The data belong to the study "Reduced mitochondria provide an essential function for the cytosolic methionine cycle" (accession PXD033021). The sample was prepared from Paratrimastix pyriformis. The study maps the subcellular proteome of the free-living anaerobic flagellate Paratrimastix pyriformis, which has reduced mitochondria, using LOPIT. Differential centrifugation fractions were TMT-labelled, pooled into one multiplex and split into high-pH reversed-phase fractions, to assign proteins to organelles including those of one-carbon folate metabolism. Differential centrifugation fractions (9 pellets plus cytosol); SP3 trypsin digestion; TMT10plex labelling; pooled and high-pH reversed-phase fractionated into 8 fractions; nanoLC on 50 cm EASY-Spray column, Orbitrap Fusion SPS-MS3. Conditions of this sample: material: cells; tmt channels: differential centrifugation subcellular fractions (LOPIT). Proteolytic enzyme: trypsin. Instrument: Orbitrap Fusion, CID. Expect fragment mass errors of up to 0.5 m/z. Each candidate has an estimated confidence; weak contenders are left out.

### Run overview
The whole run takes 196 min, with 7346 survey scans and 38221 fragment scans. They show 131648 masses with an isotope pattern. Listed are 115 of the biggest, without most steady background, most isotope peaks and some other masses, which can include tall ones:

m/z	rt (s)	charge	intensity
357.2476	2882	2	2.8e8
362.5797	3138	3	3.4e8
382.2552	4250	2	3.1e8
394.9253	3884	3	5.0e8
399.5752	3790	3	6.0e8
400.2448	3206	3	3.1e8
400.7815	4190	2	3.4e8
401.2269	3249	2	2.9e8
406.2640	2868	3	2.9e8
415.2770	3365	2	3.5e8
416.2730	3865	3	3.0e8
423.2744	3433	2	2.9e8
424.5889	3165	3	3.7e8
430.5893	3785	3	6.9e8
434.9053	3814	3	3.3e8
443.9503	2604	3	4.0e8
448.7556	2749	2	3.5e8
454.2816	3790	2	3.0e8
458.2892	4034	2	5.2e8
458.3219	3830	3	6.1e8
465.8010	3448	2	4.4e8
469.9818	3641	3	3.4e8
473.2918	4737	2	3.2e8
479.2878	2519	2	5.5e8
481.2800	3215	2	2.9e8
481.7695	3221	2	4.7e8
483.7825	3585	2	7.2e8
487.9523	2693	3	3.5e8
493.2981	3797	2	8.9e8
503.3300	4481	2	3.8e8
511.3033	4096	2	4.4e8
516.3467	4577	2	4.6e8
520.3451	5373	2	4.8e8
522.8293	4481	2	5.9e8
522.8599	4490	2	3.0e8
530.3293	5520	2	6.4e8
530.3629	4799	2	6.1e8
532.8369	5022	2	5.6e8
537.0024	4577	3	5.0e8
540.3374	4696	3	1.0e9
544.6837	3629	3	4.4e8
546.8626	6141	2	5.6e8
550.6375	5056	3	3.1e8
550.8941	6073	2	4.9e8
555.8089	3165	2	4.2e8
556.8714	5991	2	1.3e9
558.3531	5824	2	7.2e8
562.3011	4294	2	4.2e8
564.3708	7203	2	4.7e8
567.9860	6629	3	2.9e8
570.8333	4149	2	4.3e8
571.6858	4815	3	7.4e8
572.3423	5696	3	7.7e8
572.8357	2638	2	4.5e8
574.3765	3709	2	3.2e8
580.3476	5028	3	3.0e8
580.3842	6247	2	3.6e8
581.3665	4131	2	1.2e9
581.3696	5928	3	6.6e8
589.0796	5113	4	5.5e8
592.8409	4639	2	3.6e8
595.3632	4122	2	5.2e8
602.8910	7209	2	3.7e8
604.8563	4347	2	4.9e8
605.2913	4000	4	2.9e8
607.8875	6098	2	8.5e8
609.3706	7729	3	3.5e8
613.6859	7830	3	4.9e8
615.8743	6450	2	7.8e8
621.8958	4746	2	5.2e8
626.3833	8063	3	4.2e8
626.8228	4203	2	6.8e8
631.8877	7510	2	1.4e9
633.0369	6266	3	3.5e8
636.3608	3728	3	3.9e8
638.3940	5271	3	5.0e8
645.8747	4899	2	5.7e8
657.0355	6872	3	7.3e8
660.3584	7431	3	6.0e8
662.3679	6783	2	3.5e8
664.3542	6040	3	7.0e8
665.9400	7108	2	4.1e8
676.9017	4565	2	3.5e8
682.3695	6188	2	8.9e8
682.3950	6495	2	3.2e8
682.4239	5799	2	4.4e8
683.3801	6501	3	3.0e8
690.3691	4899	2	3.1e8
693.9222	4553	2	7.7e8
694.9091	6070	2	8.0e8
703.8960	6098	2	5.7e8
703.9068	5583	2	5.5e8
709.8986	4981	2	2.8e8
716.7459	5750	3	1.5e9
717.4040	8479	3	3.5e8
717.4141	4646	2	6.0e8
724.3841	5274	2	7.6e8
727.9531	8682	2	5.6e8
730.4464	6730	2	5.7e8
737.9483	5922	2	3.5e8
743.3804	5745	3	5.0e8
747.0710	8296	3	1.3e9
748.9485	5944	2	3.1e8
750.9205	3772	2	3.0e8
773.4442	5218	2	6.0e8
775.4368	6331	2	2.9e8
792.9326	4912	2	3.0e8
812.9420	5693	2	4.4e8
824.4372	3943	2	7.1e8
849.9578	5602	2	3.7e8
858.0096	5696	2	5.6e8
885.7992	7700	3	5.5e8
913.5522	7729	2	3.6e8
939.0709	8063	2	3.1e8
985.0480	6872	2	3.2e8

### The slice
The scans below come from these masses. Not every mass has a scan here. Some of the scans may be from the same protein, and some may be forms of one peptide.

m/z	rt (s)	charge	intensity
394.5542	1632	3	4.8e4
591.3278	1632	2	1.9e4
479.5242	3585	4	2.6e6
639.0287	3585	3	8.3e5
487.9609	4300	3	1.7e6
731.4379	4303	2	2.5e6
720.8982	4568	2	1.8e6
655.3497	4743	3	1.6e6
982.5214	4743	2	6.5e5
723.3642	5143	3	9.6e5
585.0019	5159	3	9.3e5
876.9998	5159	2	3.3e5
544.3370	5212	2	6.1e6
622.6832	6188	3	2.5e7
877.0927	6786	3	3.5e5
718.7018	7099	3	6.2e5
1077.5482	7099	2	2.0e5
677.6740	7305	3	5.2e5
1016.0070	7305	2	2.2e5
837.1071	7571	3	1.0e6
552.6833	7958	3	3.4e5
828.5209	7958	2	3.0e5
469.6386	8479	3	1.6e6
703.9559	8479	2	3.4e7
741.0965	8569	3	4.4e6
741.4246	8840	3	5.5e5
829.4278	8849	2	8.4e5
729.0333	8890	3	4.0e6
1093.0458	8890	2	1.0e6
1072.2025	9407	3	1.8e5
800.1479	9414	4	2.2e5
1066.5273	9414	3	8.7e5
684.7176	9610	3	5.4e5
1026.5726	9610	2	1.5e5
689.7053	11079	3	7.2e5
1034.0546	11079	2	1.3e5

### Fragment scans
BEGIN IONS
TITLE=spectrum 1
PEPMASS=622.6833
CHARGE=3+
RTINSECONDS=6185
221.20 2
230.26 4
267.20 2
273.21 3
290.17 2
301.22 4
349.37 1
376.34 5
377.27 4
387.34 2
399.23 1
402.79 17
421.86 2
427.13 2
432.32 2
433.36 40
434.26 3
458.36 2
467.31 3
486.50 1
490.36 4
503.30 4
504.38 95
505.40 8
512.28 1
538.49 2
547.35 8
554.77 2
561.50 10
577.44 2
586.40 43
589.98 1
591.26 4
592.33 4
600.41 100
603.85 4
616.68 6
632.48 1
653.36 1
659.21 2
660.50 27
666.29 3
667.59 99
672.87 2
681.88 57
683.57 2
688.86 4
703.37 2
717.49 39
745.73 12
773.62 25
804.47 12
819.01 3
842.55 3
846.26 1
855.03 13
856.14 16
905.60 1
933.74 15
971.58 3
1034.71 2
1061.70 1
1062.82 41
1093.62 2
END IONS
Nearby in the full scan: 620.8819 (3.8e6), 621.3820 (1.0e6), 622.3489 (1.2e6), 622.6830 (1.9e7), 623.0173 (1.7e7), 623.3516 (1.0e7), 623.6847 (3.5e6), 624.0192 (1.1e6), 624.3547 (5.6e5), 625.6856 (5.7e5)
Fragment matches:
| m/z | ion |
|---|---|
| 376.34 | y1 |
| 433.36 | y2 |
| 504.38 | y3 |
| 667.59 | y4 |
| 804.47 | y5 |
| 402.79 | y5^2 |
| 1093.62 | y7 |
| 547.35 | y7^2 |
| 603.85 | y8^2 |
| 688.86 | y10^2 |
| 745.73 | y11^2 |
| 490.36 | b2 |
| 561.50 | b3 |
| 660.50 | b4 |
| 773.62 | b5 |
| 1062.82 | b7 |
| 600.41 | b8^2 |
| 681.88 | b9^2 |
| 717.49 | b10^2 |
| 933.74 | y6 or b6 |
| 434.26 | y2 isotope |
| 505.40 | y3 isotope |
Peptide call: [+229.1629]-FIAVIC[+57.0215]EHYAGK[+229.1629]
Confidence in the match: 99%
Protein: threonine--tRNA ligase (PAPYR_30, A0ABQ8UUP6)

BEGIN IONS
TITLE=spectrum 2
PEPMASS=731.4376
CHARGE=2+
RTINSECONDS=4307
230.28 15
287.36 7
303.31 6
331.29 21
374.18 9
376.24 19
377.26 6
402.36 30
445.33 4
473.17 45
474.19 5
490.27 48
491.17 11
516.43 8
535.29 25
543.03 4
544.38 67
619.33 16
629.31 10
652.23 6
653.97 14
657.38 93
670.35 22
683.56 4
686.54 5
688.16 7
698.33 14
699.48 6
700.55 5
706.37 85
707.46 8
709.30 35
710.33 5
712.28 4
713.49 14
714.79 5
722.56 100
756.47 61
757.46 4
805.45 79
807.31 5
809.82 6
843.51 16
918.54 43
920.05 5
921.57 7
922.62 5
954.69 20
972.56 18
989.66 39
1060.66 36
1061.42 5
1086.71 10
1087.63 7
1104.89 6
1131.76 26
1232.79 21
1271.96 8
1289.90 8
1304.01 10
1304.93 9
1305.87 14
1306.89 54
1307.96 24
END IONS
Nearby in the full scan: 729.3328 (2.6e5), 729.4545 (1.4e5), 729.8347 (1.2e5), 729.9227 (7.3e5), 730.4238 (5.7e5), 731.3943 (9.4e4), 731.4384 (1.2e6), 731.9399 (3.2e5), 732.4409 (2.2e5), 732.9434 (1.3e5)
Fragment matches:
| m/z | ion |
|---|---|
| 376.24 | y1 |
| 490.27 | y2 |
| 619.33 | y3 |
| 706.37 | y4 |
| 805.45 | y5 |
| 918.54 | y6 |
| 989.66 | y7 |
| 1060.66 | y8 |
| 1131.76 | y9 |
| 331.29 | b1 |
| 402.36 | b2 |
| 473.17 | b3 |
| 544.38 | b4 |
| 657.38 | b5 |
| 756.47 | b6 |
| 843.51 | b7 |
| 972.56 | b8 |
| 1086.71 | b9 |
| 303.31 | a1 |
| 374.18 | a2 |
| 445.33 | a3 |
| 516.43 | a4 |
| 722.56 | p-H2O^2 |
| 377.26 | y1 isotope |
| 474.19 | b3 isotope |
| 491.17 | y2 isotope |
| 707.46 | y4 isotope |
| 757.46 | b6 isotope |
| 1087.63 | b9 isotope |
Peptide call: [+229.1629]-TAAAIVSENK[+229.1629]
Confidence in the match: 99%
Protein: Histidine ammonia-lyase (PAPYR_117, A0ABQ8UWS1)

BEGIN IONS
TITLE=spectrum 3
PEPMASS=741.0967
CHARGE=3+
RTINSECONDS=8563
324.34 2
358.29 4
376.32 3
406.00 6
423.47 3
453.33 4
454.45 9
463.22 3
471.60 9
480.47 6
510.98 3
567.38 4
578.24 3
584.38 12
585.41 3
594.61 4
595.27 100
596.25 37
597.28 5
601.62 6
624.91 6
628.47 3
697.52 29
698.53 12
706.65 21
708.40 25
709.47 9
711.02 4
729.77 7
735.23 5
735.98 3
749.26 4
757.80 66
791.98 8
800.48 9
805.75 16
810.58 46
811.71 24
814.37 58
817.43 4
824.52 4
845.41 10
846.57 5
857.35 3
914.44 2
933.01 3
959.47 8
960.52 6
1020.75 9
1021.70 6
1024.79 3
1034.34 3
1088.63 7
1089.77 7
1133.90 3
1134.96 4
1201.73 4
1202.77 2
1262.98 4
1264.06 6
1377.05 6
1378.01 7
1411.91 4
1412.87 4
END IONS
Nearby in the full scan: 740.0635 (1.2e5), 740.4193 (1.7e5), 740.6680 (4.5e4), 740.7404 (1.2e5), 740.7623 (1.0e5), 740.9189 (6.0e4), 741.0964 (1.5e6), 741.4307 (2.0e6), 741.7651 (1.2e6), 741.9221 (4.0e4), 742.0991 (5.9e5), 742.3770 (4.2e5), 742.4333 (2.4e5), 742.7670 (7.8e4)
Fragment matches:
| m/z | ion |
|---|---|
| 595.27 | y4 |
| 708.40 | y5 |
| 845.41 | y6 |
| 959.47 | y7 |
| 1088.63 | y8 |
| 1201.73 | y9 |
| 706.65 | y11^2 |
| 471.60 | y11^3 |
| 358.29 | b1 |
| 584.38 | b3 |
| 697.52 | b4 |
| 810.58 | b5 |
| 1020.75 | b7 |
| 1133.90 | b8 |
| 1262.98 | b9 |
| 1377.05 | b10 |
| 757.80 | b11^2 |
| 814.37 | b12^2 |
| 578.24 | y4-NH3 |
| 453.33 | b2-H2O |
| 805.75 | b12-NH3^2 |
| 454.45 | b6^2 or b2-NH3 |
| 585.41 | b3 isotope |
| 596.25 | y4 isotope |
| 698.53 | b4 isotope |
| 709.47 | y5 isotope |
| 811.71 | b5 isotope |
| 846.57 | y6 isotope |
| 960.52 | y7 isotope |
| 1021.70 | b7 isotope |
| 1202.77 | y9 isotope |
Peptide call: [+229.1629]-QLILLPLLENHIPYC[+57.0215]R
Confidence in the match: 99%
Protein: threonine--tRNA ligase (PAPYR_30, A0ABQ8UUP6)

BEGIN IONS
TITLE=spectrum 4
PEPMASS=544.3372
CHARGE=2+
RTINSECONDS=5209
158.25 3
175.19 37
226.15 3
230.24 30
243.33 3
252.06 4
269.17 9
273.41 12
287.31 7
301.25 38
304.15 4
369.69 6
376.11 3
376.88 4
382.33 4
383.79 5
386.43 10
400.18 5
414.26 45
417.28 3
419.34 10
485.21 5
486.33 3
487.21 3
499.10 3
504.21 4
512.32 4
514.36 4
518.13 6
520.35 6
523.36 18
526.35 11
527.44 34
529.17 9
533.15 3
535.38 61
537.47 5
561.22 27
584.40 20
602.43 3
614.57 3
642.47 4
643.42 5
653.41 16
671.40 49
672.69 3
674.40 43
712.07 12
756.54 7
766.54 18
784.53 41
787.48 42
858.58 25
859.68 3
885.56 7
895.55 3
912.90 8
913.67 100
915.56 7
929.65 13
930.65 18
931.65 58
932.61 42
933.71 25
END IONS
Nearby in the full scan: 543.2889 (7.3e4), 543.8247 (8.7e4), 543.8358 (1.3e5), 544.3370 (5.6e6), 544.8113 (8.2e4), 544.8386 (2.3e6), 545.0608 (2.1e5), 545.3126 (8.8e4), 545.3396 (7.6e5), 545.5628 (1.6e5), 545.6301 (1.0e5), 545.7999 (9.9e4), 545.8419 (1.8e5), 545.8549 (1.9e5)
Fragment matches:
| m/z | ion |
|---|---|
| 175.19 | y1 |
| 304.15 | y2 |
| 417.28 | y3 |
| 504.21 | y4 |
| 561.22 | y5 |
| 674.40 | y6 |
| 787.48 | y7 |
| 301.25 | b1 |
| 414.26 | b2 |
| 527.44 | b3 |
| 584.40 | b4 |
| 671.40 | b5 |
| 784.53 | b6 |
| 913.67 | b7 |
| 400.18 | y3-NH3 |
| 653.41 | b5-H2O |
| 766.54 | b6-H2O |
| 895.55 | b7-H2O |
| 386.43 | a2 |
| 643.42 | a5 |
| 756.54 | a6 |
| 885.56 | a7 |
| 535.38 | p-H2O^2 |
Peptide call: [+229.1629]-AILGSLER
Confidence in the match: 99%
Protein: threonine--tRNA ligase (PAPYR_30, A0ABQ8UUP6)

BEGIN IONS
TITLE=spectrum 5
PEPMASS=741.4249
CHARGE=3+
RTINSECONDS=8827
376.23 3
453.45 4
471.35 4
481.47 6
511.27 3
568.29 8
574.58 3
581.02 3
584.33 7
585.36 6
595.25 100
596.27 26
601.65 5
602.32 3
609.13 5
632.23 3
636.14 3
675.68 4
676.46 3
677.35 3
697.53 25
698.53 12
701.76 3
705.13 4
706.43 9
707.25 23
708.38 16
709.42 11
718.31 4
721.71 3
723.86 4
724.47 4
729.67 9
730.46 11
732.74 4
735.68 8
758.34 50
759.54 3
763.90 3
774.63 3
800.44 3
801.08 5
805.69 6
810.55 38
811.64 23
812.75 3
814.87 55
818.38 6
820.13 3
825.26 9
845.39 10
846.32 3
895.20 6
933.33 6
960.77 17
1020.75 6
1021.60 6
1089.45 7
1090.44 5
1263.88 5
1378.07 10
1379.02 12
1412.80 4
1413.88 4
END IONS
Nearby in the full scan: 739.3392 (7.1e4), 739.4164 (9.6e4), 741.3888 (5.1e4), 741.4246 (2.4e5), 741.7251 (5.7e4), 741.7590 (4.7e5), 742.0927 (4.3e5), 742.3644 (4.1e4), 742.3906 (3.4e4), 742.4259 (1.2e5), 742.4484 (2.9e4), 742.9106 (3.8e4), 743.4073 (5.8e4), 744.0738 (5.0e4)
Against scan 3, the neutral mass is about 0.98 Da heavier. The peaks in common include that scan's b3, b4, b5, b7, b12^2, y4, y5 and y6.
Fragment matches:
| m/z | ion |
|---|---|
| 595.25 | y4 |
| 708.38 | y5 |
| 845.39 | y6 |
| 1089.45 | y8 |
| 1412.80 | y11 |
| 707.25 | y11^2 |
| 820.13 | y13^2 |
| 471.35 | b2 |
| 584.33 | b3 |
| 697.53 | b4 |
| 810.55 | b5 |
| 1020.75 | b7 |
| 758.34 | b11^2 |
| 814.87 | b12^2 |
| 596.27 | y4 isotope |
| 698.53 | b4 isotope |
| 811.64 | b5 isotope |
| 846.32 | y6 isotope |
| 1090.44 | y8 isotope |
| 1413.88 | y11 isotope |
Peptide call: [+229.1629]-QLILLPLLEN[+0.9840]HIPYC[+57.0215]R
Confidence in the match: 95%
Protein: threonine--tRNA ligase (PAPYR_30, A0ABQ8UUP6)

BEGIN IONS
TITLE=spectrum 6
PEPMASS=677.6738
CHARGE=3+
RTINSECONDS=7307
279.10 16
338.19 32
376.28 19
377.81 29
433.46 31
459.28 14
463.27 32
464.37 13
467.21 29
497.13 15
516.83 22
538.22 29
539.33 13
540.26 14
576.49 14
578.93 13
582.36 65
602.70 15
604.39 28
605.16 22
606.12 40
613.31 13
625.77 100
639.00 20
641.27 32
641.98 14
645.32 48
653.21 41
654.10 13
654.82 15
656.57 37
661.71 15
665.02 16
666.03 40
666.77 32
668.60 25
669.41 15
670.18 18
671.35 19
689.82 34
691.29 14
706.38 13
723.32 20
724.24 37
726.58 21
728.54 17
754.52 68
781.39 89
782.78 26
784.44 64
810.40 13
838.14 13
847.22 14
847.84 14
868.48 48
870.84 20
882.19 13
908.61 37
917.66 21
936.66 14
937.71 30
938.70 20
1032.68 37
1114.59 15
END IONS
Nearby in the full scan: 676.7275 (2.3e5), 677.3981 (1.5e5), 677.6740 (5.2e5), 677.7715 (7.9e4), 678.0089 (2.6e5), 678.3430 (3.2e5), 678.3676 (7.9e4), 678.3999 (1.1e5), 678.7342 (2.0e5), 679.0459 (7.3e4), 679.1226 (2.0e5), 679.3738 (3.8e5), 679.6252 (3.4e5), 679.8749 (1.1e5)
Fragment matches:
| m/z | ion |
|---|---|
| 338.19 | y2 |
| 467.21 | y3 |
| 538.22 | y4 |
| 653.21 | y5 |
| 724.24 | y6 |
| 781.39 | y7 |
| 868.48 | y8 |
| 1114.59 | y10 |
| 641.27 | b5 |
| 754.52 | b6 |
| 917.66 | b7 |
| 1032.68 | b8 |
| 516.83 | b8^2 |
| 582.36 | b9^2 |
| 625.77 | b10^2 |
| 654.82 | b11^2 |
| 689.82 | b12^2 |
| 782.78 | b14^2 |
| 706.38 | y6-H2O |
| 645.32 | b11-H2O^2 |
| 539.33 | y4 isotope |
| 654.10 | y5 isotope |
Peptide call: [+229.1629]-IGAVAIYDMSGADAEYR
Confidence in the match: 99%
Protein: Selenocysteine insertion sequence-binding protein 2 (PAPYR_5809, A0ABQ8UJ15)

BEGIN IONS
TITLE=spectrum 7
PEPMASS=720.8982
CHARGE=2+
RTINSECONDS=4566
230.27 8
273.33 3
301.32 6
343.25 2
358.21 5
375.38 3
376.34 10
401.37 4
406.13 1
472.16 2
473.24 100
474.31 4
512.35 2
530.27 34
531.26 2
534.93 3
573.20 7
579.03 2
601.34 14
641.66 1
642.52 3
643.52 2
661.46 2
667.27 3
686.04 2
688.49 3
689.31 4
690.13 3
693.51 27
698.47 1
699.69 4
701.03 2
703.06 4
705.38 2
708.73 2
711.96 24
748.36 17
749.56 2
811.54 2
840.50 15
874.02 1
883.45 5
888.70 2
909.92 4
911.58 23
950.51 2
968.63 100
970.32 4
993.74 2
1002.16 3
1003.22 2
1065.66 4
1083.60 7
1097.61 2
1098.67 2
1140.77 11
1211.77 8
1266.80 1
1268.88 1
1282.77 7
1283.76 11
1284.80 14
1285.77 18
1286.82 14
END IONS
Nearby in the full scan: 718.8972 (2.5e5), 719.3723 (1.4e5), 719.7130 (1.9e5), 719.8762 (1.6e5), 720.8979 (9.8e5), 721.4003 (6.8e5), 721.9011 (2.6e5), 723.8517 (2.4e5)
Fragment matches:
| m/z | ion |
|---|---|
| 376.34 | y1 |
| 693.51 | y4 |
| 840.50 | y5 |
| 968.63 | y7 |
| 1083.60 | y8 |
| 1140.77 | y9 |
| 301.32 | b1 |
| 601.34 | b5 |
| 748.36 | b6 |
| 273.33 | a1 |
| 883.45 | a7 |
| 473.24 | b3 or y2 |
| 530.27 | b4 or y3 |
| 911.58 | y6 or b7 |
| 711.96 | p-H2O^2 |
Peptide call: [+229.1629]-AGDGAFYGPK[+229.1629]
Confidence in the match: 99%
Protein: threonine--tRNA ligase (PAPYR_30, A0ABQ8UUP6)

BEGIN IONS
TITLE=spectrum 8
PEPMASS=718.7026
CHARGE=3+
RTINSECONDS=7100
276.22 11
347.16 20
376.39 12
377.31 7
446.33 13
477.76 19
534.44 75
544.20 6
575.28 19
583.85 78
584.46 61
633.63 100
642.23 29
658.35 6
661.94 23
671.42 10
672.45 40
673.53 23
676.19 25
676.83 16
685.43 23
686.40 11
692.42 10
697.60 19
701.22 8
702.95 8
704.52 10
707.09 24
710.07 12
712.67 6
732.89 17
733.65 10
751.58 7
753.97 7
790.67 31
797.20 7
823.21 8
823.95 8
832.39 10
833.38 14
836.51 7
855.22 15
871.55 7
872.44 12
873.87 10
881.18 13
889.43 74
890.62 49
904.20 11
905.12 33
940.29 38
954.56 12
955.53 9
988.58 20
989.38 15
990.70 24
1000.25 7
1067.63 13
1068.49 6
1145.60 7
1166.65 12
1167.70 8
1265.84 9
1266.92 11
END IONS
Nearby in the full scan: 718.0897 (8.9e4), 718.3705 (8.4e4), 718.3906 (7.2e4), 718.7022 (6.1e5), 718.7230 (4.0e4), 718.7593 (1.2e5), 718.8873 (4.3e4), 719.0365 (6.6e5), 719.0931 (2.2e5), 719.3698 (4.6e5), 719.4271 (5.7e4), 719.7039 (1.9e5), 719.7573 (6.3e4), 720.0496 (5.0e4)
Fragment matches:
| m/z | ion |
|---|---|
| 276.22 | y2 |
| 347.16 | y3 |
| 446.33 | y4 |
| 575.28 | y5 |
| 704.52 | y6 |
| 832.39 | y7 |
| 889.43 | y8 |
| 988.58 | y9 |
| 544.20 | y10^2 |
| 692.42 | b4 |
| 823.21 | b5 |
| 954.56 | b6 |
| 1067.63 | b7 |
| 534.44 | b7^2 |
| 1166.65 | b8 |
| 583.85 | b8^2 |
| 633.63 | b9^2 |
| 661.94 | b10^2 |
| 790.67 | b12^2 |
| 855.22 | b13^2 |
| 940.29 | b15^2 |
| 990.70 | b16^2 |
| 871.55 | y8-H2O |
| 872.44 | y8-NH3 |
| 712.67 | p-H2O^3 |
| 890.62 | y8 isotope |
| 955.53 | b6 isotope |
| 989.38 | y9 isotope |
| 1068.49 | b7 isotope |
| 1167.70 | b8 isotope |
Peptide call: [+229.1629]-ANYNMMLVVGQEEVATR
Confidence in the match: 99%
Protein: threonine--tRNA ligase (PAPYR_30, A0ABQ8UUP6)

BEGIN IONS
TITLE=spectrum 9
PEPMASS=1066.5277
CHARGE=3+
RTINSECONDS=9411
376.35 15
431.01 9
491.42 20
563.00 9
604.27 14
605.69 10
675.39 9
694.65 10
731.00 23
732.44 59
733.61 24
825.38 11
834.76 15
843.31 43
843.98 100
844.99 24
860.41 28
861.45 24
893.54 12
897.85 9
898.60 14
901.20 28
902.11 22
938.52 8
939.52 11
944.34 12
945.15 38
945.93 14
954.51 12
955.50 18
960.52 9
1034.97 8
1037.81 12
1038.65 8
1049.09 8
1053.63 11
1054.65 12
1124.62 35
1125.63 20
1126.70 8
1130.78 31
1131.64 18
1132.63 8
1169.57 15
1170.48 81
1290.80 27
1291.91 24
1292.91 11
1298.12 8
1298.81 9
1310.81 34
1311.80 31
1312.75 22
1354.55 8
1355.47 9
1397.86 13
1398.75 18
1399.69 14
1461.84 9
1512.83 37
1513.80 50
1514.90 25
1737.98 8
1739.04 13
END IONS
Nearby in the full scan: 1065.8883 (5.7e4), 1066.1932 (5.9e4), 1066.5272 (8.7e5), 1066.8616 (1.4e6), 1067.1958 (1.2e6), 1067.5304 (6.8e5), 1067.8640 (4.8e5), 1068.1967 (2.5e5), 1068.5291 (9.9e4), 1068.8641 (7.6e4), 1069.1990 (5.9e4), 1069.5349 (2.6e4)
Fragment matches:
| m/z | ion |
|---|---|
| 376.35 | y1 |
| 491.42 | y2 |
| 675.39 | y4 |
| 732.44 | y5 |
| 431.01 | y6^2 |
| 1130.78 | y9 |
| 1290.80 | y10 |
| 731.00 | y12^2 |
| 843.31 | y14^2 |
| 901.20 | y15^2 |
| 1037.81 | y17^2 |
| 825.38 | b5 |
| 938.52 | b6 |
| 1053.63 | b7 |
| 1124.62 | b8 |
| 1310.81 | b9 |
| 1397.86 | b10 |
| 1512.83 | b11 |
| 1737.98 | b13 |
| 954.51 | b15^2 |
| 1169.57 | b19^2 |
| 1354.55 | b23^2 |
| 834.76 | y14-H2O^2 |
| 733.61 | y5 isotope |
| 1125.63 | b8 isotope |
| 1131.64 | y9 isotope |
| 1291.91 | y10 isotope |
| 1311.80 | b9 isotope |
Peptide call: [+229.1629]-DTFTMLDAWSDPQGLC[+57.0215]GNVQGALDK[+229.1629]
Confidence in the match: 99%
Protein: Uncharacterized protein (PAPYR_804, A0ABQ8UXD9)

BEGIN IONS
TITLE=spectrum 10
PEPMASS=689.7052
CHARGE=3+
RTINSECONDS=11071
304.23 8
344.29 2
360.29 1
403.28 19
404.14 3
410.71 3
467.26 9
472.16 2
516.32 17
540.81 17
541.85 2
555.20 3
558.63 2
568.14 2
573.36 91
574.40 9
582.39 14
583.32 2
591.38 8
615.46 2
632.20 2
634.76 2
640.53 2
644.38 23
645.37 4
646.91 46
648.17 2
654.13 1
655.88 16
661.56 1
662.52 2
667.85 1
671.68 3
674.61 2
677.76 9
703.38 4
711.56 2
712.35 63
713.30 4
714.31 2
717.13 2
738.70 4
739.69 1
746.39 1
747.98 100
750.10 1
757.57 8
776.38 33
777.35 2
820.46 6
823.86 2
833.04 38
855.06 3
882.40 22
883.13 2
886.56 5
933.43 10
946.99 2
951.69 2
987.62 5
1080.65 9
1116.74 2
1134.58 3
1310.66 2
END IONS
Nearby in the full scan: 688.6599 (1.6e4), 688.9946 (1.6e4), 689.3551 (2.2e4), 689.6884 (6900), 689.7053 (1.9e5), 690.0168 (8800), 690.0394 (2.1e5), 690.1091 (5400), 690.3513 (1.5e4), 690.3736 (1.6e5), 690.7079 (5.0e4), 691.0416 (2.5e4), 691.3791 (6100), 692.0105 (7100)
Fragment matches:
| m/z | ion |
|---|---|
| 304.23 | y2 |
| 403.28 | y3 |
| 516.32 | y4 |
| 573.36 | y5 |
| 644.38 | y6 |
| 757.57 | y7 |
| 886.56 | y8 |
| 987.62 | y9 |
| 1134.58 | y10 |
| 568.14 | y10^2 |
| 820.46 | b5 |
| 933.43 | b6 |
| 467.26 | b6^2 |
| 1080.65 | b7 |
| 540.81 | b7^2 |
| 591.38 | b8^2 |
| 1310.66 | b9 |
| 655.88 | b9^2 |
| 712.35 | b10^2 |
| 747.98 | b11^2 |
| 776.38 | b12^2 |
| 833.04 | b13^2 |
| 882.40 | b14^2 |
| 615.46 | y11-H2O^2 |
| 582.39 | b8-H2O^2 |
| 646.91 | b9-H2O^2 |
| 703.38 | b10-H2O^2 |
| 404.14 | y3 isotope |
| 574.40 | y5 isotope |
| 645.37 | y6 isotope |
Peptide call: [+229.1629]-M[+15.9949]SLDQLFTELAGIVER
Confidence in the match: 99%
Protein: threonine--tRNA ligase (PAPYR_30, A0ABQ8UUP6)

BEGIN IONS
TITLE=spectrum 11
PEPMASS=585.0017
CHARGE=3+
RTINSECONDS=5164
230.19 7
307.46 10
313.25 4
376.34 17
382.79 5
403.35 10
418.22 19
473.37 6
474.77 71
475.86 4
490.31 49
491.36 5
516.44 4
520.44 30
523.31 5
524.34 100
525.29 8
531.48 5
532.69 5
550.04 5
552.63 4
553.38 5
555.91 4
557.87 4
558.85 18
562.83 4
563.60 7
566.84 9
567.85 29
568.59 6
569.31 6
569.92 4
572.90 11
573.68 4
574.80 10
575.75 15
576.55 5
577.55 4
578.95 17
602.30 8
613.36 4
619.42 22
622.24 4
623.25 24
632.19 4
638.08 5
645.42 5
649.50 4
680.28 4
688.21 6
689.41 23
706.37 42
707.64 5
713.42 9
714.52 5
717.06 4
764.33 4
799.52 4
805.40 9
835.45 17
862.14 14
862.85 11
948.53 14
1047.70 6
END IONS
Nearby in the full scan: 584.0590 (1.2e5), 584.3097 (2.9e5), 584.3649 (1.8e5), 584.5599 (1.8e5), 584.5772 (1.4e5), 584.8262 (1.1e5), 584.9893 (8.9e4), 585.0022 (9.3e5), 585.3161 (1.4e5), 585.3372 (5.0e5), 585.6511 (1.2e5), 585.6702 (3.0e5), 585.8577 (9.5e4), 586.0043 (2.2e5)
Compared with scan 2, this peptide measures about 291.12 Da heavier. Shared peaks include that scan's y1, y2, y3, y4 and y5. Moved by the same mass: scan 2's b1 to 622.24 (b3 here), b3 to 764.33 (b5 here), b4 to 835.45 (b6 here), b5 to 948.53 (b7 here), b6 to 1047.70 (b8 here).
Fragment matches:
| m/z | ion |
|---|---|
| 376.34 | y1 |
| 490.31 | y2 |
| 619.42 | y3 |
| 706.37 | y4 |
| 805.40 | y5 |
| 403.35 | y5^2 |
| 622.24 | b3 |
| 764.33 | b5 |
| 835.45 | b6 |
| 418.22 | b6^2 |
| 948.53 | b7 |
| 474.77 | b7^2 |
| 1047.70 | b8 |
| 524.34 | b8^2 |
| 567.85 | b9^2 |
| 602.30 | y3-NH3 |
| 558.85 | b9-H2O^2 |
| 623.25 | b10-H2O^2 |
| 578.95 | p-H2O^3 |
| 491.36 | y2 isotope |
Peptide call: [+229.1629]-QYTAAAIVSENK[+229.1629]
Confidence in the match: 99%
Protein: Histidine ammonia-lyase (PAPYR_117, A0ABQ8UWS1)

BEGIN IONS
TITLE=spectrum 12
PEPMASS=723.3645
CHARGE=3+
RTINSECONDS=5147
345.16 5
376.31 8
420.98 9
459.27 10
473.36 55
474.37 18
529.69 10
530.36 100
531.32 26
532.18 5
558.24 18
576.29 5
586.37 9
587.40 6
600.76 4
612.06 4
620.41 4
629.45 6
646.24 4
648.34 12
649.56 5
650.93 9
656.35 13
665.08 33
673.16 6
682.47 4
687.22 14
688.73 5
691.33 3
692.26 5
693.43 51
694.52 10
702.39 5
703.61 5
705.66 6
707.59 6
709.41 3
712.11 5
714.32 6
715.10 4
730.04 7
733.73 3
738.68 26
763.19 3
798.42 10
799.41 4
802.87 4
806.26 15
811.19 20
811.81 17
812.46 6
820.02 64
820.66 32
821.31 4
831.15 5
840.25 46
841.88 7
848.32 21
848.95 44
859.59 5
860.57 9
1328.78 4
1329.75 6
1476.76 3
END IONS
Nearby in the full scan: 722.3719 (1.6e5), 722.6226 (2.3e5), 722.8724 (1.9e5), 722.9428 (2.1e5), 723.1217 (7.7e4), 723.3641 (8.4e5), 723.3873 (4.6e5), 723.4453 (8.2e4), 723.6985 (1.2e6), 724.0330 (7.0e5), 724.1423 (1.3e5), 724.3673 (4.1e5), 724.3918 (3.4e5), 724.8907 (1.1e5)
Against scan 7, the neutral mass is about 727.29 Da heavier. The peaks in common include scan 7's y1, y4 and y5. Shifted by that mass: that scan's b5 to 1328.78 (b13 here).
Fragment matches:
| m/z | ion |
|---|---|
| 376.31 | y1 |
| 473.36 | y2 |
| 530.36 | y3 |
| 693.43 | y4 |
| 840.25 | y5 |
| 420.98 | y5^2 |
| 600.76 | b11^2 |
| 629.45 | b12^2 |
| 1328.78 | b13 |
| 665.08 | b13^2 |
| 738.68 | b14^2 |
| 820.02 | b15^2 |
| 848.32 | b16^2 |
| 620.41 | b12-H2O^2 |
| 702.39 | a6 |
| 474.37 | y2 isotope |
| 531.32 | y3 isotope |
| 694.52 | y4 isotope |
Peptide call: FGHPYQINAGDGAFYGPK[+229.1629]
Confidence in the match: 90%
Protein: threonine--tRNA ligase (PAPYR_30, A0ABQ8UUP6)

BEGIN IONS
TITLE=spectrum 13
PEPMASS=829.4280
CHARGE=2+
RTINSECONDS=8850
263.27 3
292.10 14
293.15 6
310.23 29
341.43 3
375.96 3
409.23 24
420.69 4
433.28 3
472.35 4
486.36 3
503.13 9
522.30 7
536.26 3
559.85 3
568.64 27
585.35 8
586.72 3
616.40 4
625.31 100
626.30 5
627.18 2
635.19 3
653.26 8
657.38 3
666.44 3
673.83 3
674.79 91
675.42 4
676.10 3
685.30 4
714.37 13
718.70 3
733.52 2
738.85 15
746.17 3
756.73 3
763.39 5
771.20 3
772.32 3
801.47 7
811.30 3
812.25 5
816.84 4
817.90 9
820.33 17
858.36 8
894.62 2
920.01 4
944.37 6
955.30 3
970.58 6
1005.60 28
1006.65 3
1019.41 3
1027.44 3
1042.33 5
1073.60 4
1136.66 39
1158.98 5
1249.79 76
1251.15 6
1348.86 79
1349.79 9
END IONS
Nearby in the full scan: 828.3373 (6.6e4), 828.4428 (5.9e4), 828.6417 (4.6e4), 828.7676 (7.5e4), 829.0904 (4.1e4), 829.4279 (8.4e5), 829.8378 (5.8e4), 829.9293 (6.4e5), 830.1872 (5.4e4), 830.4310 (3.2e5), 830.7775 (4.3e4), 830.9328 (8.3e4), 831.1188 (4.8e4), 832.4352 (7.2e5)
Fragment matches:
| m/z | ion |
|---|---|
| 310.23 | y2 |
| 409.23 | y3 |
| 522.30 | y4 |
| 653.26 | y5 |
| 944.37 | y8 |
| 1073.60 | y9 |
| 472.35 | b3 |
| 585.35 | b4 |
| 714.37 | b5 |
| 801.47 | b6 |
| 858.36 | b7 |
| 1005.60 | b8 |
| 1136.66 | b9 |
| 1249.79 | b10 |
| 1348.86 | b11 |
| 292.10 | y2-H2O |
| 820.33 | p-H2O^2 |
| 1006.65 | b8 isotope |
| 1349.79 | b11 isotope |
Peptide call: [+229.1629]-NAGLESGFMIVQY
Confidence in the match: 99%
Protein: Histidine ammonia-lyase (PAPYR_117, A0ABQ8UWS1)

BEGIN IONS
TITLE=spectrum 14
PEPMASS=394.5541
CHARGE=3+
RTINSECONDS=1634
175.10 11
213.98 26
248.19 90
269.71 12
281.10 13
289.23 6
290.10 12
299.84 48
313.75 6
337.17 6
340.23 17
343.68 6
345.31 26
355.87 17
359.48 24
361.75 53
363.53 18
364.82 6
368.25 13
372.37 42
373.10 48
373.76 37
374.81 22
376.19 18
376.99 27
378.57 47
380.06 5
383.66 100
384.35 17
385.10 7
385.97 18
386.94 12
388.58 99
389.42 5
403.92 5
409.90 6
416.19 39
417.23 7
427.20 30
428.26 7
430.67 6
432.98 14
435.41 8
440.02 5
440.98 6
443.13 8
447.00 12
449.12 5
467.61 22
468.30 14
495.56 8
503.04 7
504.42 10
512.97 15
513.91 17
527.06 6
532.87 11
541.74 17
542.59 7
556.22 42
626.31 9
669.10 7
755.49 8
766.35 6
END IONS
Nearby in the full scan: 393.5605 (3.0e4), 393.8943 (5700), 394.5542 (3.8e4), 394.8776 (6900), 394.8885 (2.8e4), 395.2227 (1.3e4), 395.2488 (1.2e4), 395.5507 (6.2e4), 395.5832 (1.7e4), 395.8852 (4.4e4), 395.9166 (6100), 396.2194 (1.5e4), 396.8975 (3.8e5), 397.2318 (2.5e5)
Fragment matches:
| m/z | ion |
|---|---|
| 175.10 | y1 |
| 290.10 | y2 |
| 427.20 | y3 |
| 556.22 | y4 |
| 766.35 | y6 |
| 383.66 | y6^2 |
| 416.19 | b2 |
| 626.31 | b4 |
| 313.75 | b4^2 |
| 755.49 | b5 |
| 378.57 | b5^2 |
| 447.00 | b6^2 |
| 504.42 | b7^2 |
| 388.58 | p-H2O^3 |
| 417.23 | b2 isotope |
| 428.26 | y3 isotope |
Peptide call: [+229.1629]-VSPLEHDR
Confidence in the match: 99%
Protein: Histidine ammonia-lyase (PAPYR_117, A0ABQ8UWS1)

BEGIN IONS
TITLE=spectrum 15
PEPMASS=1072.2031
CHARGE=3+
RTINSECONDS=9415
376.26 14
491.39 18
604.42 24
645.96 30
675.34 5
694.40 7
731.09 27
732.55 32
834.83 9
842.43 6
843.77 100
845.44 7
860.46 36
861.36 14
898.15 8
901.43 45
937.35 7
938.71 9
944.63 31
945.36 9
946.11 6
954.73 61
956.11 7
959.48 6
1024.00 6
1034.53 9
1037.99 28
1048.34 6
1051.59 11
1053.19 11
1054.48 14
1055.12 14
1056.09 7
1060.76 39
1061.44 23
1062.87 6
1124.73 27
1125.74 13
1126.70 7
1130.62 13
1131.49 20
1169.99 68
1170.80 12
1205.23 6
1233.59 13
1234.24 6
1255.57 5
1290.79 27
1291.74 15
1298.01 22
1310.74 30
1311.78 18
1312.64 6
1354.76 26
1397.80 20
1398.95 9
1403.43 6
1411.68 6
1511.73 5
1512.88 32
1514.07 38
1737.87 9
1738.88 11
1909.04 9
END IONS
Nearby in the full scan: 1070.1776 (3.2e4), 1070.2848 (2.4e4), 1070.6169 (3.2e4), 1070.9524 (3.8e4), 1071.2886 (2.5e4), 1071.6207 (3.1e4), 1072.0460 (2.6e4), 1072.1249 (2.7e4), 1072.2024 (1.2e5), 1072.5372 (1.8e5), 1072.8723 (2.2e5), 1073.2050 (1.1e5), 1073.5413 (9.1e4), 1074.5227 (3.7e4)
Fragment matches:
| m/z | ion |
|---|---|
| 376.26 | y1 |
| 491.39 | y2 |
| 604.42 | y3 |
| 732.55 | y5 |
| 860.46 | y6 |
| 1290.79 | y10 |
| 645.96 | y10^2 |
| 731.09 | y12^2 |
| 843.77 | y14^2 |
| 901.43 | y15^2 |
| 944.63 | y16^2 |
| 1037.99 | y17^2 |
| 1310.74 | y22^2 |
| 694.40 | b4 |
| 954.73 | b6 |
| 1051.59 | b7-H2O |
| 1511.73 | b11-NH3 |
| 1130.62 | y9 or y19^2 |
| 861.36 | y6 isotope |
| 1291.74 | y10 isotope |
Peptide call: [+229.1629]-DTFTM[+15.9949]LDAWSDPQGLC[+57.0215]GNVQGALDK[+229.1629] via the M+1 peak
Confidence in the match: 65%
Alternative assignments: [+229.1629]-DTFTM[+15.9949]LDAWSDPQ[+0.9840]GLC[+57.0215]GNVQGALDK[+229.1629] (confidence 15%); [+229.1629]-DTFTM[+15.9949]LDAWSDPQGLC[+57.0215]GN[+0.9840]VQGALDK[+229.1629] (confidence 10%); other (confidence 10%)
A deamidated peptide is hard to tell from a heavier isotope of the unmodified one.
Protein: Uncharacterized protein (PAPYR_804, A0ABQ8UXD9)

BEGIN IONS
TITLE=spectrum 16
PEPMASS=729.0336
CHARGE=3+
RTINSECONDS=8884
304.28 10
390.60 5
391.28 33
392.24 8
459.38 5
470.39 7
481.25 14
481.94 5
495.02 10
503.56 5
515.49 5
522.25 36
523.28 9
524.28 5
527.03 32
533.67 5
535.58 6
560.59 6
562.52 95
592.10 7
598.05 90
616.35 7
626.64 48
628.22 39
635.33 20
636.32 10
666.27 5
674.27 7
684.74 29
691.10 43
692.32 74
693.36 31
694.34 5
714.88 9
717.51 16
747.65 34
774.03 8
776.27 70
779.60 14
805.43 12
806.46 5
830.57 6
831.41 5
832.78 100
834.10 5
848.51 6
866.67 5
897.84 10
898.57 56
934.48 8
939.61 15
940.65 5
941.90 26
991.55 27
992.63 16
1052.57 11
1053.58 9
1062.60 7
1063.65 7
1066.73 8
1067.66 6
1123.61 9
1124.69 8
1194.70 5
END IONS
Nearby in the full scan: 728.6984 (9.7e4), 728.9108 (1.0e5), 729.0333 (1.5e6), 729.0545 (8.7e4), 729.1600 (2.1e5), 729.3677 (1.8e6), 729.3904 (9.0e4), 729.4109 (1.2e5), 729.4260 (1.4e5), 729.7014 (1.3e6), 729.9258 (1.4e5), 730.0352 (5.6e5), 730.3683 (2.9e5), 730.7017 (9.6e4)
Fragment matches:
| m/z | ion |
|---|---|
| 304.28 | y2 |
| 391.28 | y3 |
| 522.25 | y4 |
| 635.33 | y5 |
| 692.32 | y6 |
| 805.43 | y7 |
| 934.48 | y8 |
| 991.55 | y9 |
| 1062.60 | y10 |
| 666.27 | b4 |
| 779.60 | b5 |
| 939.61 | b6 |
| 1052.57 | b7 |
| 527.03 | b7^2 |
| 1123.61 | b8 |
| 562.52 | b8^2 |
| 1194.70 | b9 |
| 598.05 | b9^2 |
| 626.64 | b10^2 |
| 691.10 | b11^2 |
| 747.65 | b12^2 |
| 776.27 | b13^2 |
| 832.78 | b14^2 |
| 897.84 | b15^2 |
| 941.90 | b16^2 |
| 674.27 | y6-H2O |
| 392.24 | y3 isotope |
| 523.28 | y4 isotope |
| 636.32 | y5 isotope |
| 693.36 | y6 isotope |
| 806.46 | y7 isotope |
| 940.65 | b6 isotope |
| 992.63 | y9 isotope |
| 1053.58 | b7 isotope |
Peptide call: [+229.1629]-ASDYLC[+57.0215]IAAGELGIMSER
Confidence in the match: 99%
Protein: Histidine ammonia-lyase (PAPYR_117, A0ABQ8UWS1)

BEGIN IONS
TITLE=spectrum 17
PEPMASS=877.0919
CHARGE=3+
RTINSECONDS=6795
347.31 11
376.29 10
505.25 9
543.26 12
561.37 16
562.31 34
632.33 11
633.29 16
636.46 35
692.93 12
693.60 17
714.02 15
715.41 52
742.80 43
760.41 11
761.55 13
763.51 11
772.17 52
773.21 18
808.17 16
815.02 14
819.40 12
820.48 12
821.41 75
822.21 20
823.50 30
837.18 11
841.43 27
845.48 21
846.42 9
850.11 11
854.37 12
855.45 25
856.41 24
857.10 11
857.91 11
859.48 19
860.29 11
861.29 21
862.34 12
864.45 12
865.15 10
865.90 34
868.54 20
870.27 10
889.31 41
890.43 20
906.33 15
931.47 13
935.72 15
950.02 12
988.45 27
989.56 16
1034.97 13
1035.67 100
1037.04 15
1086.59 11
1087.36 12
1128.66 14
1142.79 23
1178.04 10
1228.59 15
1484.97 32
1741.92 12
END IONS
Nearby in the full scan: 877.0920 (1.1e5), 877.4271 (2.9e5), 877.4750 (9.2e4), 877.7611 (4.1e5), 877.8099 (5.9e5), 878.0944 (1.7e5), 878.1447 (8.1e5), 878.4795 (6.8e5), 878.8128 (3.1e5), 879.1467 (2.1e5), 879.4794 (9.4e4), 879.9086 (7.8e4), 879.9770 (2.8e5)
Fragment matches:
| m/z | ion |
|---|---|
| 347.31 | y3 |
| 889.31 | y8 |
| 988.45 | y9 |
| 935.72 | y16^2 |
| 760.41 | b5 |
| 715.41 | b10^2 |
| 772.17 | b11^2 |
| 821.41 | b12^2 |
| 1178.04 | b19^2 |
| 890.43 | y8 isotope |
| 989.56 | y9 isotope |
Peptide call: [+229.1629]-EAQMANYNMM[+15.9949]LVVGQEEVATR
Confidence in the match: 40%
Alternative assignments: [+229.1629]-EAQMANYNM[+15.9949]MLVVGQEEVATR (confidence 30%); [+229.1629]-EAQM[+15.9949]ANYNMMLVVGQEEVATR (confidence 15%)
Positional isomers that this scan does not fully resolve.
Protein: threonine--tRNA ligase (PAPYR_30, A0ABQ8UUP6)

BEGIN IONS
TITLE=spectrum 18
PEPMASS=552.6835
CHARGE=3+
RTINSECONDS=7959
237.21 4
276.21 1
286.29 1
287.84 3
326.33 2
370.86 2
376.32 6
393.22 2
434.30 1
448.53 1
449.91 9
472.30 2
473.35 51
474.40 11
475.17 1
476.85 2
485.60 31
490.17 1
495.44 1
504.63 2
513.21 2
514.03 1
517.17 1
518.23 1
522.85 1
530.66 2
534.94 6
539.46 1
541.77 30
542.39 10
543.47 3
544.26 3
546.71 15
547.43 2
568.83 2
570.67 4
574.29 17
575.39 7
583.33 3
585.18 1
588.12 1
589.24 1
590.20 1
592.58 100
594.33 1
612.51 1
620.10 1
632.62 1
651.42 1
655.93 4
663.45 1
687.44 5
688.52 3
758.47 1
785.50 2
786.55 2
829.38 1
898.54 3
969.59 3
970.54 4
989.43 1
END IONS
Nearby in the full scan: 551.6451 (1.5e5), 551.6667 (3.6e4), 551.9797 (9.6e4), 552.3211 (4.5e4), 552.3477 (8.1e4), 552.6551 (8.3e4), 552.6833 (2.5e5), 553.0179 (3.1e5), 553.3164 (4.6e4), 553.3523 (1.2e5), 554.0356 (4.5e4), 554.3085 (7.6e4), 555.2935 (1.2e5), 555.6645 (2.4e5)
Fragment matches:
| m/z | ion |
|---|---|
| 376.32 | y1 |
| 473.35 | y2 |
| 237.21 | y2^2 |
| 574.29 | y3 |
| 287.84 | y3^2 |
| 687.44 | y4 |
| 785.50 | b5 |
| 898.54 | b6 |
| 449.91 | b6^2 |
| 969.59 | b7 |
| 485.60 | b7^2 |
| 541.77 | b8^2 |
| 592.58 | b9^2 |
| 370.86 | y5-H2O^2 |
| 583.33 | b9-H2O^2 |
| 546.71 | p-H2O^3 |
| 474.40 | y2 isotope |
| 575.39 | y3 isotope |
| 688.52 | y4 isotope |
Peptide call: [+229.1629]-EILAELAITPK[+229.1629]
Confidence in the match: 99%
Protein: Histidine ammonia-lyase (PAPYR_117, A0ABQ8UWS1)

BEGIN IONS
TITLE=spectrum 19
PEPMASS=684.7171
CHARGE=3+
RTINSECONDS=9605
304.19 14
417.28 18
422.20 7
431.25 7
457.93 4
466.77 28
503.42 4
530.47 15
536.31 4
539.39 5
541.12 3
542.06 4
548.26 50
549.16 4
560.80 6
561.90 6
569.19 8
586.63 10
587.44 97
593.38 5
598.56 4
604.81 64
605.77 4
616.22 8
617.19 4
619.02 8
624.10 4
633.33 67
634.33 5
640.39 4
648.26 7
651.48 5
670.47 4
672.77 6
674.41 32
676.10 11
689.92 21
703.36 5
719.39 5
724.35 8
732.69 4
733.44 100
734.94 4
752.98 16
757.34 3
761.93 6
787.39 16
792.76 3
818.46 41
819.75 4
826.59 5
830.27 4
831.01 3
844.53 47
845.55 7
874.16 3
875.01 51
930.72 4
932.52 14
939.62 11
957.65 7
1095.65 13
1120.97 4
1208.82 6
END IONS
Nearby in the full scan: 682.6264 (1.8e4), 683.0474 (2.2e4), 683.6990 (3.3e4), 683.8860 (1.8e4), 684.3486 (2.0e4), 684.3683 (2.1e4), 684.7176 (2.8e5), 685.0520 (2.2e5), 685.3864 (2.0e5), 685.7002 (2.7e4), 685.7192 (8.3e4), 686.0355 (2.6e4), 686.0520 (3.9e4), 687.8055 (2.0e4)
Fragment matches:
| m/z | ion |
|---|---|
| 304.19 | y2 |
| 417.28 | y3 |
| 530.47 | y4 |
| 587.44 | y5 |
| 674.41 | y6 |
| 787.39 | y7 |
| 844.53 | y8 |
| 957.65 | y9 |
| 560.80 | y10^2 |
| 503.42 | b3 |
| 703.36 | b5 |
| 932.52 | b8 |
| 466.77 | b8^2 |
| 1095.65 | b9 |
| 548.26 | b9^2 |
| 1208.82 | b10 |
| 604.81 | b10^2 |
| 633.33 | b11^2 |
| 689.92 | b12^2 |
| 733.44 | b13^2 |
| 761.93 | b14^2 |
| 818.46 | b15^2 |
| 875.01 | b16^2 |
| 826.59 | y8-H2O |
| 752.98 | b14-H2O^2 |
| 939.62 | b17^2 or y9-H2O |
| 845.55 | y8 isotope |
Peptide call: [+229.1629]-MAALSSAAYIGLSGLLER
Confidence in the match: 99%
Protein: Uncharacterized protein (PAPYR_804, A0ABQ8UXD9)

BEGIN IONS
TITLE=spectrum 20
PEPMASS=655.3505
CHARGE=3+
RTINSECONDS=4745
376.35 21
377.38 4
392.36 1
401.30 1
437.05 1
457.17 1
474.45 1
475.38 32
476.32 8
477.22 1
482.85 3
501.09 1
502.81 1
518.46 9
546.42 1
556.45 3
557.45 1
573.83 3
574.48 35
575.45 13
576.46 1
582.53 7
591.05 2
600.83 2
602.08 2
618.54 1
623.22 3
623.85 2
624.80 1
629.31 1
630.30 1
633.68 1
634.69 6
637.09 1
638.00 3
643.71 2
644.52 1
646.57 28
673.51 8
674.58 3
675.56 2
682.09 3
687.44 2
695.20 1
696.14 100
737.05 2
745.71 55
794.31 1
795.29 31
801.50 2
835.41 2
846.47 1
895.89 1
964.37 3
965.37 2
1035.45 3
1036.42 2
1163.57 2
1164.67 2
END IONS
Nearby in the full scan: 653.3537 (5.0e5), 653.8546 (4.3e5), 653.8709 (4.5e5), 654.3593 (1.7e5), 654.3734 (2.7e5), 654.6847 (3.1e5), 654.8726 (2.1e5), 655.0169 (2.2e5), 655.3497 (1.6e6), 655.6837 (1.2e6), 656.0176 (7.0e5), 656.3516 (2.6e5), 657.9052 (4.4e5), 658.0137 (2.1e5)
Fragment matches:
| m/z | ion |
|---|---|
| 376.35 | y1 |
| 475.38 | y2 |
| 574.48 | y3 |
| 673.51 | y4 |
| 801.50 | y5 |
| 835.41 | b5 |
| 964.37 | b6 |
| 482.85 | b6^2 |
| 1035.45 | b7 |
| 518.46 | b7^2 |
| 1163.57 | b8 |
| 582.53 | b8^2 |
| 646.57 | b9^2 |
| 696.14 | b10^2 |
| 745.71 | b11^2 |
| 795.29 | b12^2 |
| 377.38 | y1 isotope |
| 476.32 | y2 isotope |
| 575.45 | y3 isotope |
| 674.58 | y4 isotope |
| 965.37 | b6 isotope |
| 1036.42 | b7 isotope |
| 1164.67 | b8 isotope |
Peptide call: [+229.1629]-GMQEC[+57.0215]EAQQVVVK[+229.1629]
Confidence in the match: 99%
Protein: Histidine ammonia-lyase (PAPYR_117, A0ABQ8UWS1)

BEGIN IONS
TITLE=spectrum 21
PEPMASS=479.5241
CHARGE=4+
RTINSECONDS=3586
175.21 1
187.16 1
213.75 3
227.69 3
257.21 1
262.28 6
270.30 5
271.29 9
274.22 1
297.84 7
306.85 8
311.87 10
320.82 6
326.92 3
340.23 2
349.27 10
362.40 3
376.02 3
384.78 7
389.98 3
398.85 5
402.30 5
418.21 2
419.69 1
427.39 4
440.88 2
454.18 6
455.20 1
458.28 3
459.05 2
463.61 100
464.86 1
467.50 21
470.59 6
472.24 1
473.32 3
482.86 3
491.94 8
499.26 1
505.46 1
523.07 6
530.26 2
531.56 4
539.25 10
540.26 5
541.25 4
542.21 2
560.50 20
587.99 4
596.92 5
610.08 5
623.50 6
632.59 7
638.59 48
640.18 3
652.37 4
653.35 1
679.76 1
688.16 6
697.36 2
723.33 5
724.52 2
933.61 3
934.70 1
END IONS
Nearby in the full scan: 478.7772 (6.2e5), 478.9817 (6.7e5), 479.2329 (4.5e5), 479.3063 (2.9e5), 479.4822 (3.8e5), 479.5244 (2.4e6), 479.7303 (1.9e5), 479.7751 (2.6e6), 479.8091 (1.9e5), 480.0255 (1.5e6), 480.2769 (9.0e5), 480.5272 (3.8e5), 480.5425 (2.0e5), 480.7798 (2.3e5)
Fragment matches:
| m/z | ion |
|---|---|
| 402.30 | y3 |
| 539.25 | y4 |
| 652.37 | y5 |
| 723.33 | y6 |
| 933.61 | y8 |
| 467.50 | y8^2 |
| 560.50 | y10^2 |
| 638.59 | y12^2 |
| 454.18 | b2 |
| 271.29 | b3^2 |
| 640.18 | b4 |
| 349.27 | b5^2 |
| 491.94 | b8^2 |
| 596.92 | b10^2 |
| 311.87 | y8^3 or b4-H2O^2 |
| 455.20 | b2 isotope |
| 653.35 | y5 isotope |
| 724.52 | y6 isotope |
| 934.70 | y8 isotope |
Peptide call: [+229.1629]-SHSVGVGEPLALHQVR
Confidence in the match: 99%
Protein: Histidine ammonia-lyase (PAPYR_117, A0ABQ8UWS1)

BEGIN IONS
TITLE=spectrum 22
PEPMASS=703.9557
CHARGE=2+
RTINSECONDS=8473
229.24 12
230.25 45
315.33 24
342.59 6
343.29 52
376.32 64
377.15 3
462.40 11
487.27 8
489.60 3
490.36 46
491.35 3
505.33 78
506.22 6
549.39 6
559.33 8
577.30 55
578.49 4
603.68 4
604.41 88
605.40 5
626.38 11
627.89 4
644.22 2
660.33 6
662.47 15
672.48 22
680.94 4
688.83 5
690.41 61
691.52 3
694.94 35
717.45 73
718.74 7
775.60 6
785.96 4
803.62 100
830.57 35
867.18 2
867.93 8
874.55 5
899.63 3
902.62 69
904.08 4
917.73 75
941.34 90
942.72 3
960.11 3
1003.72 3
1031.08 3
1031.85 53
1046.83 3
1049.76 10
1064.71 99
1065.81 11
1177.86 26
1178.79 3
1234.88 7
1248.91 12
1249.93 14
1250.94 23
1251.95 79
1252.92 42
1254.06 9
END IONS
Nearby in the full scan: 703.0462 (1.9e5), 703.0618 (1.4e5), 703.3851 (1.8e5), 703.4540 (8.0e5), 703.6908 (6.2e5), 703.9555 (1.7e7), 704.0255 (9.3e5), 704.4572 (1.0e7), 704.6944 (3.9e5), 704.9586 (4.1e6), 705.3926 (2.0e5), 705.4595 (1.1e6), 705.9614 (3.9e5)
Fragment matches:
| m/z | ion |
|---|---|
| 376.32 | y1 |
| 505.33 | y2 |
| 604.41 | y3 |
| 717.45 | y4 |
| 830.57 | y5 |
| 917.73 | y6 |
| 1064.71 | y7 |
| 343.29 | b1 |
| 490.36 | b2 |
| 577.30 | b3 |
| 690.41 | b4 |
| 803.62 | b5 |
| 902.62 | b6 |
| 487.27 | y2-H2O |
| 899.63 | y6-H2O |
| 559.33 | b3-H2O |
| 672.48 | b4-H2O |
| 315.33 | a1 |
| 462.40 | a2 |
| 549.39 | a3 |
| 662.47 | a4 |
| 775.60 | a5 |
| 874.55 | a6 |
| 1003.72 | a7 |
| 694.94 | p-H2O^2 |
| 377.15 | y1 isotope |
| 491.35 | b2 isotope |
| 506.22 | y2 isotope |
| 578.49 | b3 isotope |
| 605.40 | y3 isotope |
| 691.52 | b4 isotope |
| 1065.81 | y7 isotope |
Peptide call: [+229.1629]-LFSLLVEK[+229.1629]
Confidence in the match: 99%
Protein: Histidine ammonia-lyase (PAPYR_117, A0ABQ8UWS1)

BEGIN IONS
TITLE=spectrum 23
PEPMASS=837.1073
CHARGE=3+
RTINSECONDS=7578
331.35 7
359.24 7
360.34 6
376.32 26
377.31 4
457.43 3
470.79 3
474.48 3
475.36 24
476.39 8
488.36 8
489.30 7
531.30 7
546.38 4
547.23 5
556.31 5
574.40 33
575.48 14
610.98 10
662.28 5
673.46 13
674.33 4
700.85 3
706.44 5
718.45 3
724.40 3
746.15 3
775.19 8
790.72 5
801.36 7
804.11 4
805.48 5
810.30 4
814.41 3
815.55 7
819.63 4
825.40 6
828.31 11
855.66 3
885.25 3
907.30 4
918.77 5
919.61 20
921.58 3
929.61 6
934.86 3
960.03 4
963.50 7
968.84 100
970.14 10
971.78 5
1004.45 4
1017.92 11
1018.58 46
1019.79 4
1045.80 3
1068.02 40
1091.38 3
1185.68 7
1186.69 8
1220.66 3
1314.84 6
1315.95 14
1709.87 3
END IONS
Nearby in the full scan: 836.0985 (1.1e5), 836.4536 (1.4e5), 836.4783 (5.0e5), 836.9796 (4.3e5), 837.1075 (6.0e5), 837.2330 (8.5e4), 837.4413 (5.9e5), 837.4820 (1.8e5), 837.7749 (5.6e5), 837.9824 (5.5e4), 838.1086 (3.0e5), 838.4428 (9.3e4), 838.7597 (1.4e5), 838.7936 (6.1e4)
Relative to scan 20, the neutral mass is about 545.27 Da heavier. The peaks in common include that scan's y1, y2, y3 and y4. Shifted by that mass, divided by the ion's charge: scan 20's b10^2 to 968.84 (b15^2 here), b11^2 to 1017.92 (b16^2 here).
Fragment matches:
| m/z | ion |
|---|---|
| 376.32 | y1 |
| 475.36 | y2 |
| 574.40 | y3 |
| 673.46 | y4 |
| 929.61 | y6 |
| 531.30 | b3 |
| 662.28 | b4 |
| 963.50 | b7 |
| 1220.66 | b9 |
| 610.98 | b9^2 |
| 968.84 | b15^2 |
| 1017.92 | b16^2 |
| 359.24 | y1-NH3 |
| 700.85 | y10-H2O^2 |
| 814.41 | b6-H2O |
| 377.31 | y1 isotope |
| 476.39 | y2 isotope |
| 575.48 | y3 isotope |
| 674.33 | y4 isotope |
Peptide call: [+229.1629]-AMVMLGMQEC[+57.0215]EAQQVVVK[+229.1629]
Confidence in the match: 99%
Protein: Histidine ammonia-lyase (PAPYR_117, A0ABQ8UWS1)

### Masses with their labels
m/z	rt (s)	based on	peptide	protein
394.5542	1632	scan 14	[+229.1629]-VSPLEHDR	Histidine ammonia-lyase (A0ABQ8UWS1)
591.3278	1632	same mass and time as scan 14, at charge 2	[+229.1629]-VSPLEHDR	Histidine ammonia-lyase (A0ABQ8UWS1)
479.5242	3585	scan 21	[+229.1629]-SHSVGVGEPLALHQVR	Histidine ammonia-lyase (A0ABQ8UWS1)
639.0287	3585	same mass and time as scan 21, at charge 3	[+229.1629]-SHSVGVGEPLALHQVR	Histidine ammonia-lyase (A0ABQ8UWS1)
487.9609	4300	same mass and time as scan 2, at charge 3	[+229.1629]-TAAAIVSENK[+229.1629]	Histidine ammonia-lyase (A0ABQ8UWS1)
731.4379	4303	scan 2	[+229.1629]-TAAAIVSENK[+229.1629]	Histidine ammonia-lyase (A0ABQ8UWS1)
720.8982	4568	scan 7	[+229.1629]-AGDGAFYGPK[+229.1629]	threonine--tRNA ligase (A0ABQ8UUP6)
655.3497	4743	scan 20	[+229.1629]-GMQEC[+57.0215]EAQQVVVK[+229.1629]	Histidine ammonia-lyase (A0ABQ8UWS1)
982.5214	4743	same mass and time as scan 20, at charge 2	[+229.1629]-GMQEC[+57.0215]EAQQVVVK[+229.1629]	Histidine ammonia-lyase (A0ABQ8UWS1)
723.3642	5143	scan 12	FGHPYQINAGDGAFYGPK[+229.1629]	threonine--tRNA ligase (A0ABQ8UUP6)
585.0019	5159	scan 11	[+229.1629]-QYTAAAIVSENK[+229.1629]	Histidine ammonia-lyase (A0ABQ8UWS1)
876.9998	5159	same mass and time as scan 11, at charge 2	[+229.1629]-QYTAAAIVSENK[+229.1629]	Histidine ammonia-lyase (A0ABQ8UWS1)
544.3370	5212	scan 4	[+229.1629]-AILGSLER	threonine--tRNA ligase (A0ABQ8UUP6)
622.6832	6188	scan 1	[+229.1629]-FIAVIC[+57.0215]EHYAGK[+229.1629]	threonine--tRNA ligase (A0ABQ8UUP6)
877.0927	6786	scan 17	[+229.1629]-EAQMANYNMM[+15.9949]LVVGQEEVATR (site uncertain)	threonine--tRNA ligase (A0ABQ8UUP6)
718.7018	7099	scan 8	[+229.1629]-ANYNMMLVVGQEEVATR	threonine--tRNA ligase (A0ABQ8UUP6)
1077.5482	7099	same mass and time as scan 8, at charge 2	[+229.1629]-ANYNMMLVVGQEEVATR	threonine--tRNA ligase (A0ABQ8UUP6)
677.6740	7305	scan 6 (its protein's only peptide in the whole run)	[+229.1629]-IGAVAIYDMSGADAEYR	Selenocysteine insertion sequence-binding protein 2 (A0ABQ8UJ15) (rests on one peptide)
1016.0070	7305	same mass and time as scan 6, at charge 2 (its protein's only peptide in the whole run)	[+229.1629]-IGAVAIYDMSGADAEYR	Selenocysteine insertion sequence-binding protein 2 (A0ABQ8UJ15) (rests on one peptide)
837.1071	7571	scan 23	[+229.1629]-AMVMLGMQEC[+57.0215]EAQQVVVK[+229.1629]	Histidine ammonia-lyase (A0ABQ8UWS1)
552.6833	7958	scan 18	[+229.1629]-EILAELAITPK[+229.1629]	Histidine ammonia-lyase (A0ABQ8UWS1)
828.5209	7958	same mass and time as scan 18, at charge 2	[+229.1629]-EILAELAITPK[+229.1629]	Histidine ammonia-lyase (A0ABQ8UWS1)
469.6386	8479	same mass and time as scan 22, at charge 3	[+229.1629]-LFSLLVEK[+229.1629]	Histidine ammonia-lyase (A0ABQ8UWS1)
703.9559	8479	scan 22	[+229.1629]-LFSLLVEK[+229.1629]	Histidine ammonia-lyase (A0ABQ8UWS1)
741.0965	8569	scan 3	[+229.1629]-QLILLPLLENHIPYC[+57.0215]R	threonine--tRNA ligase (A0ABQ8UUP6)
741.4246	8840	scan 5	[+229.1629]-QLILLPLLEN[+0.9840]HIPYC[+57.0215]R	threonine--tRNA ligase (A0ABQ8UUP6)
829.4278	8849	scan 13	[+229.1629]-NAGLESGFMIVQY	Histidine ammonia-lyase (A0ABQ8UWS1)
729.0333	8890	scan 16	[+229.1629]-ASDYLC[+57.0215]IAAGELGIMSER	Histidine ammonia-lyase (A0ABQ8UWS1)
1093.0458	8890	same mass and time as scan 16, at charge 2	[+229.1629]-ASDYLC[+57.0215]IAAGELGIMSER	Histidine ammonia-lyase (A0ABQ8UWS1)
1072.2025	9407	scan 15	[+229.1629]-DTFTM[+15.9949]LDAWSDPQGLC[+57.0215]GNVQGALDK[+229.1629] via the M+1 peak (uncertain)	Uncharacterized protein (A0ABQ8UXD9)
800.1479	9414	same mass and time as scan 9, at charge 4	[+229.1629]-DTFTMLDAWSDPQGLC[+57.0215]GNVQGALDK[+229.1629]	Uncharacterized protein (A0ABQ8UXD9)
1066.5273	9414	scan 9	[+229.1629]-DTFTMLDAWSDPQGLC[+57.0215]GNVQGALDK[+229.1629]	Uncharacterized protein (A0ABQ8UXD9)
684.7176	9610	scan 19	[+229.1629]-MAALSSAAYIGLSGLLER	Uncharacterized protein (A0ABQ8UXD9)
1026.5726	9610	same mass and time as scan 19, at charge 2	[+229.1629]-MAALSSAAYIGLSGLLER	Uncharacterized protein (A0ABQ8UXD9)
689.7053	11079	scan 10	[+229.1629]-M[+15.9949]SLDQLFTELAGIVER	threonine--tRNA ligase (A0ABQ8UUP6)
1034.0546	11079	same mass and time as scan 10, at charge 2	[+229.1629]-M[+15.9949]SLDQLFTELAGIVER	threonine--tRNA ligase (A0ABQ8UUP6)

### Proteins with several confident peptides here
- Scans 1, 3, 4, 5, 7, 8, 10, 12 and 17: 8 peptides of threonine--tRNA ligase (PAPYR_30, A0ABQ8UUP6). These scans cover residues 453-470, 591-610, 619-634, 662-682 and 700-715 of its 717 residues.
- Scans 2, 11, 13, 14, 16, 18, 20, 21, 22 and 23: 10 peptides of Histidine ammonia-lyase (PAPYR_117, A0ABQ8UWS1). These scans cover residues 89-104, 334-351, 374-396, 472-479, 731-741, 921-928 and 998-1015 of its 1063 residues.
- Scans 9, 15 and 19: 2 peptides of Uncharacterized protein (PAPYR_804, A0ABQ8UXD9). These scans cover residues 172-196 and 244-261 of its 324 residues.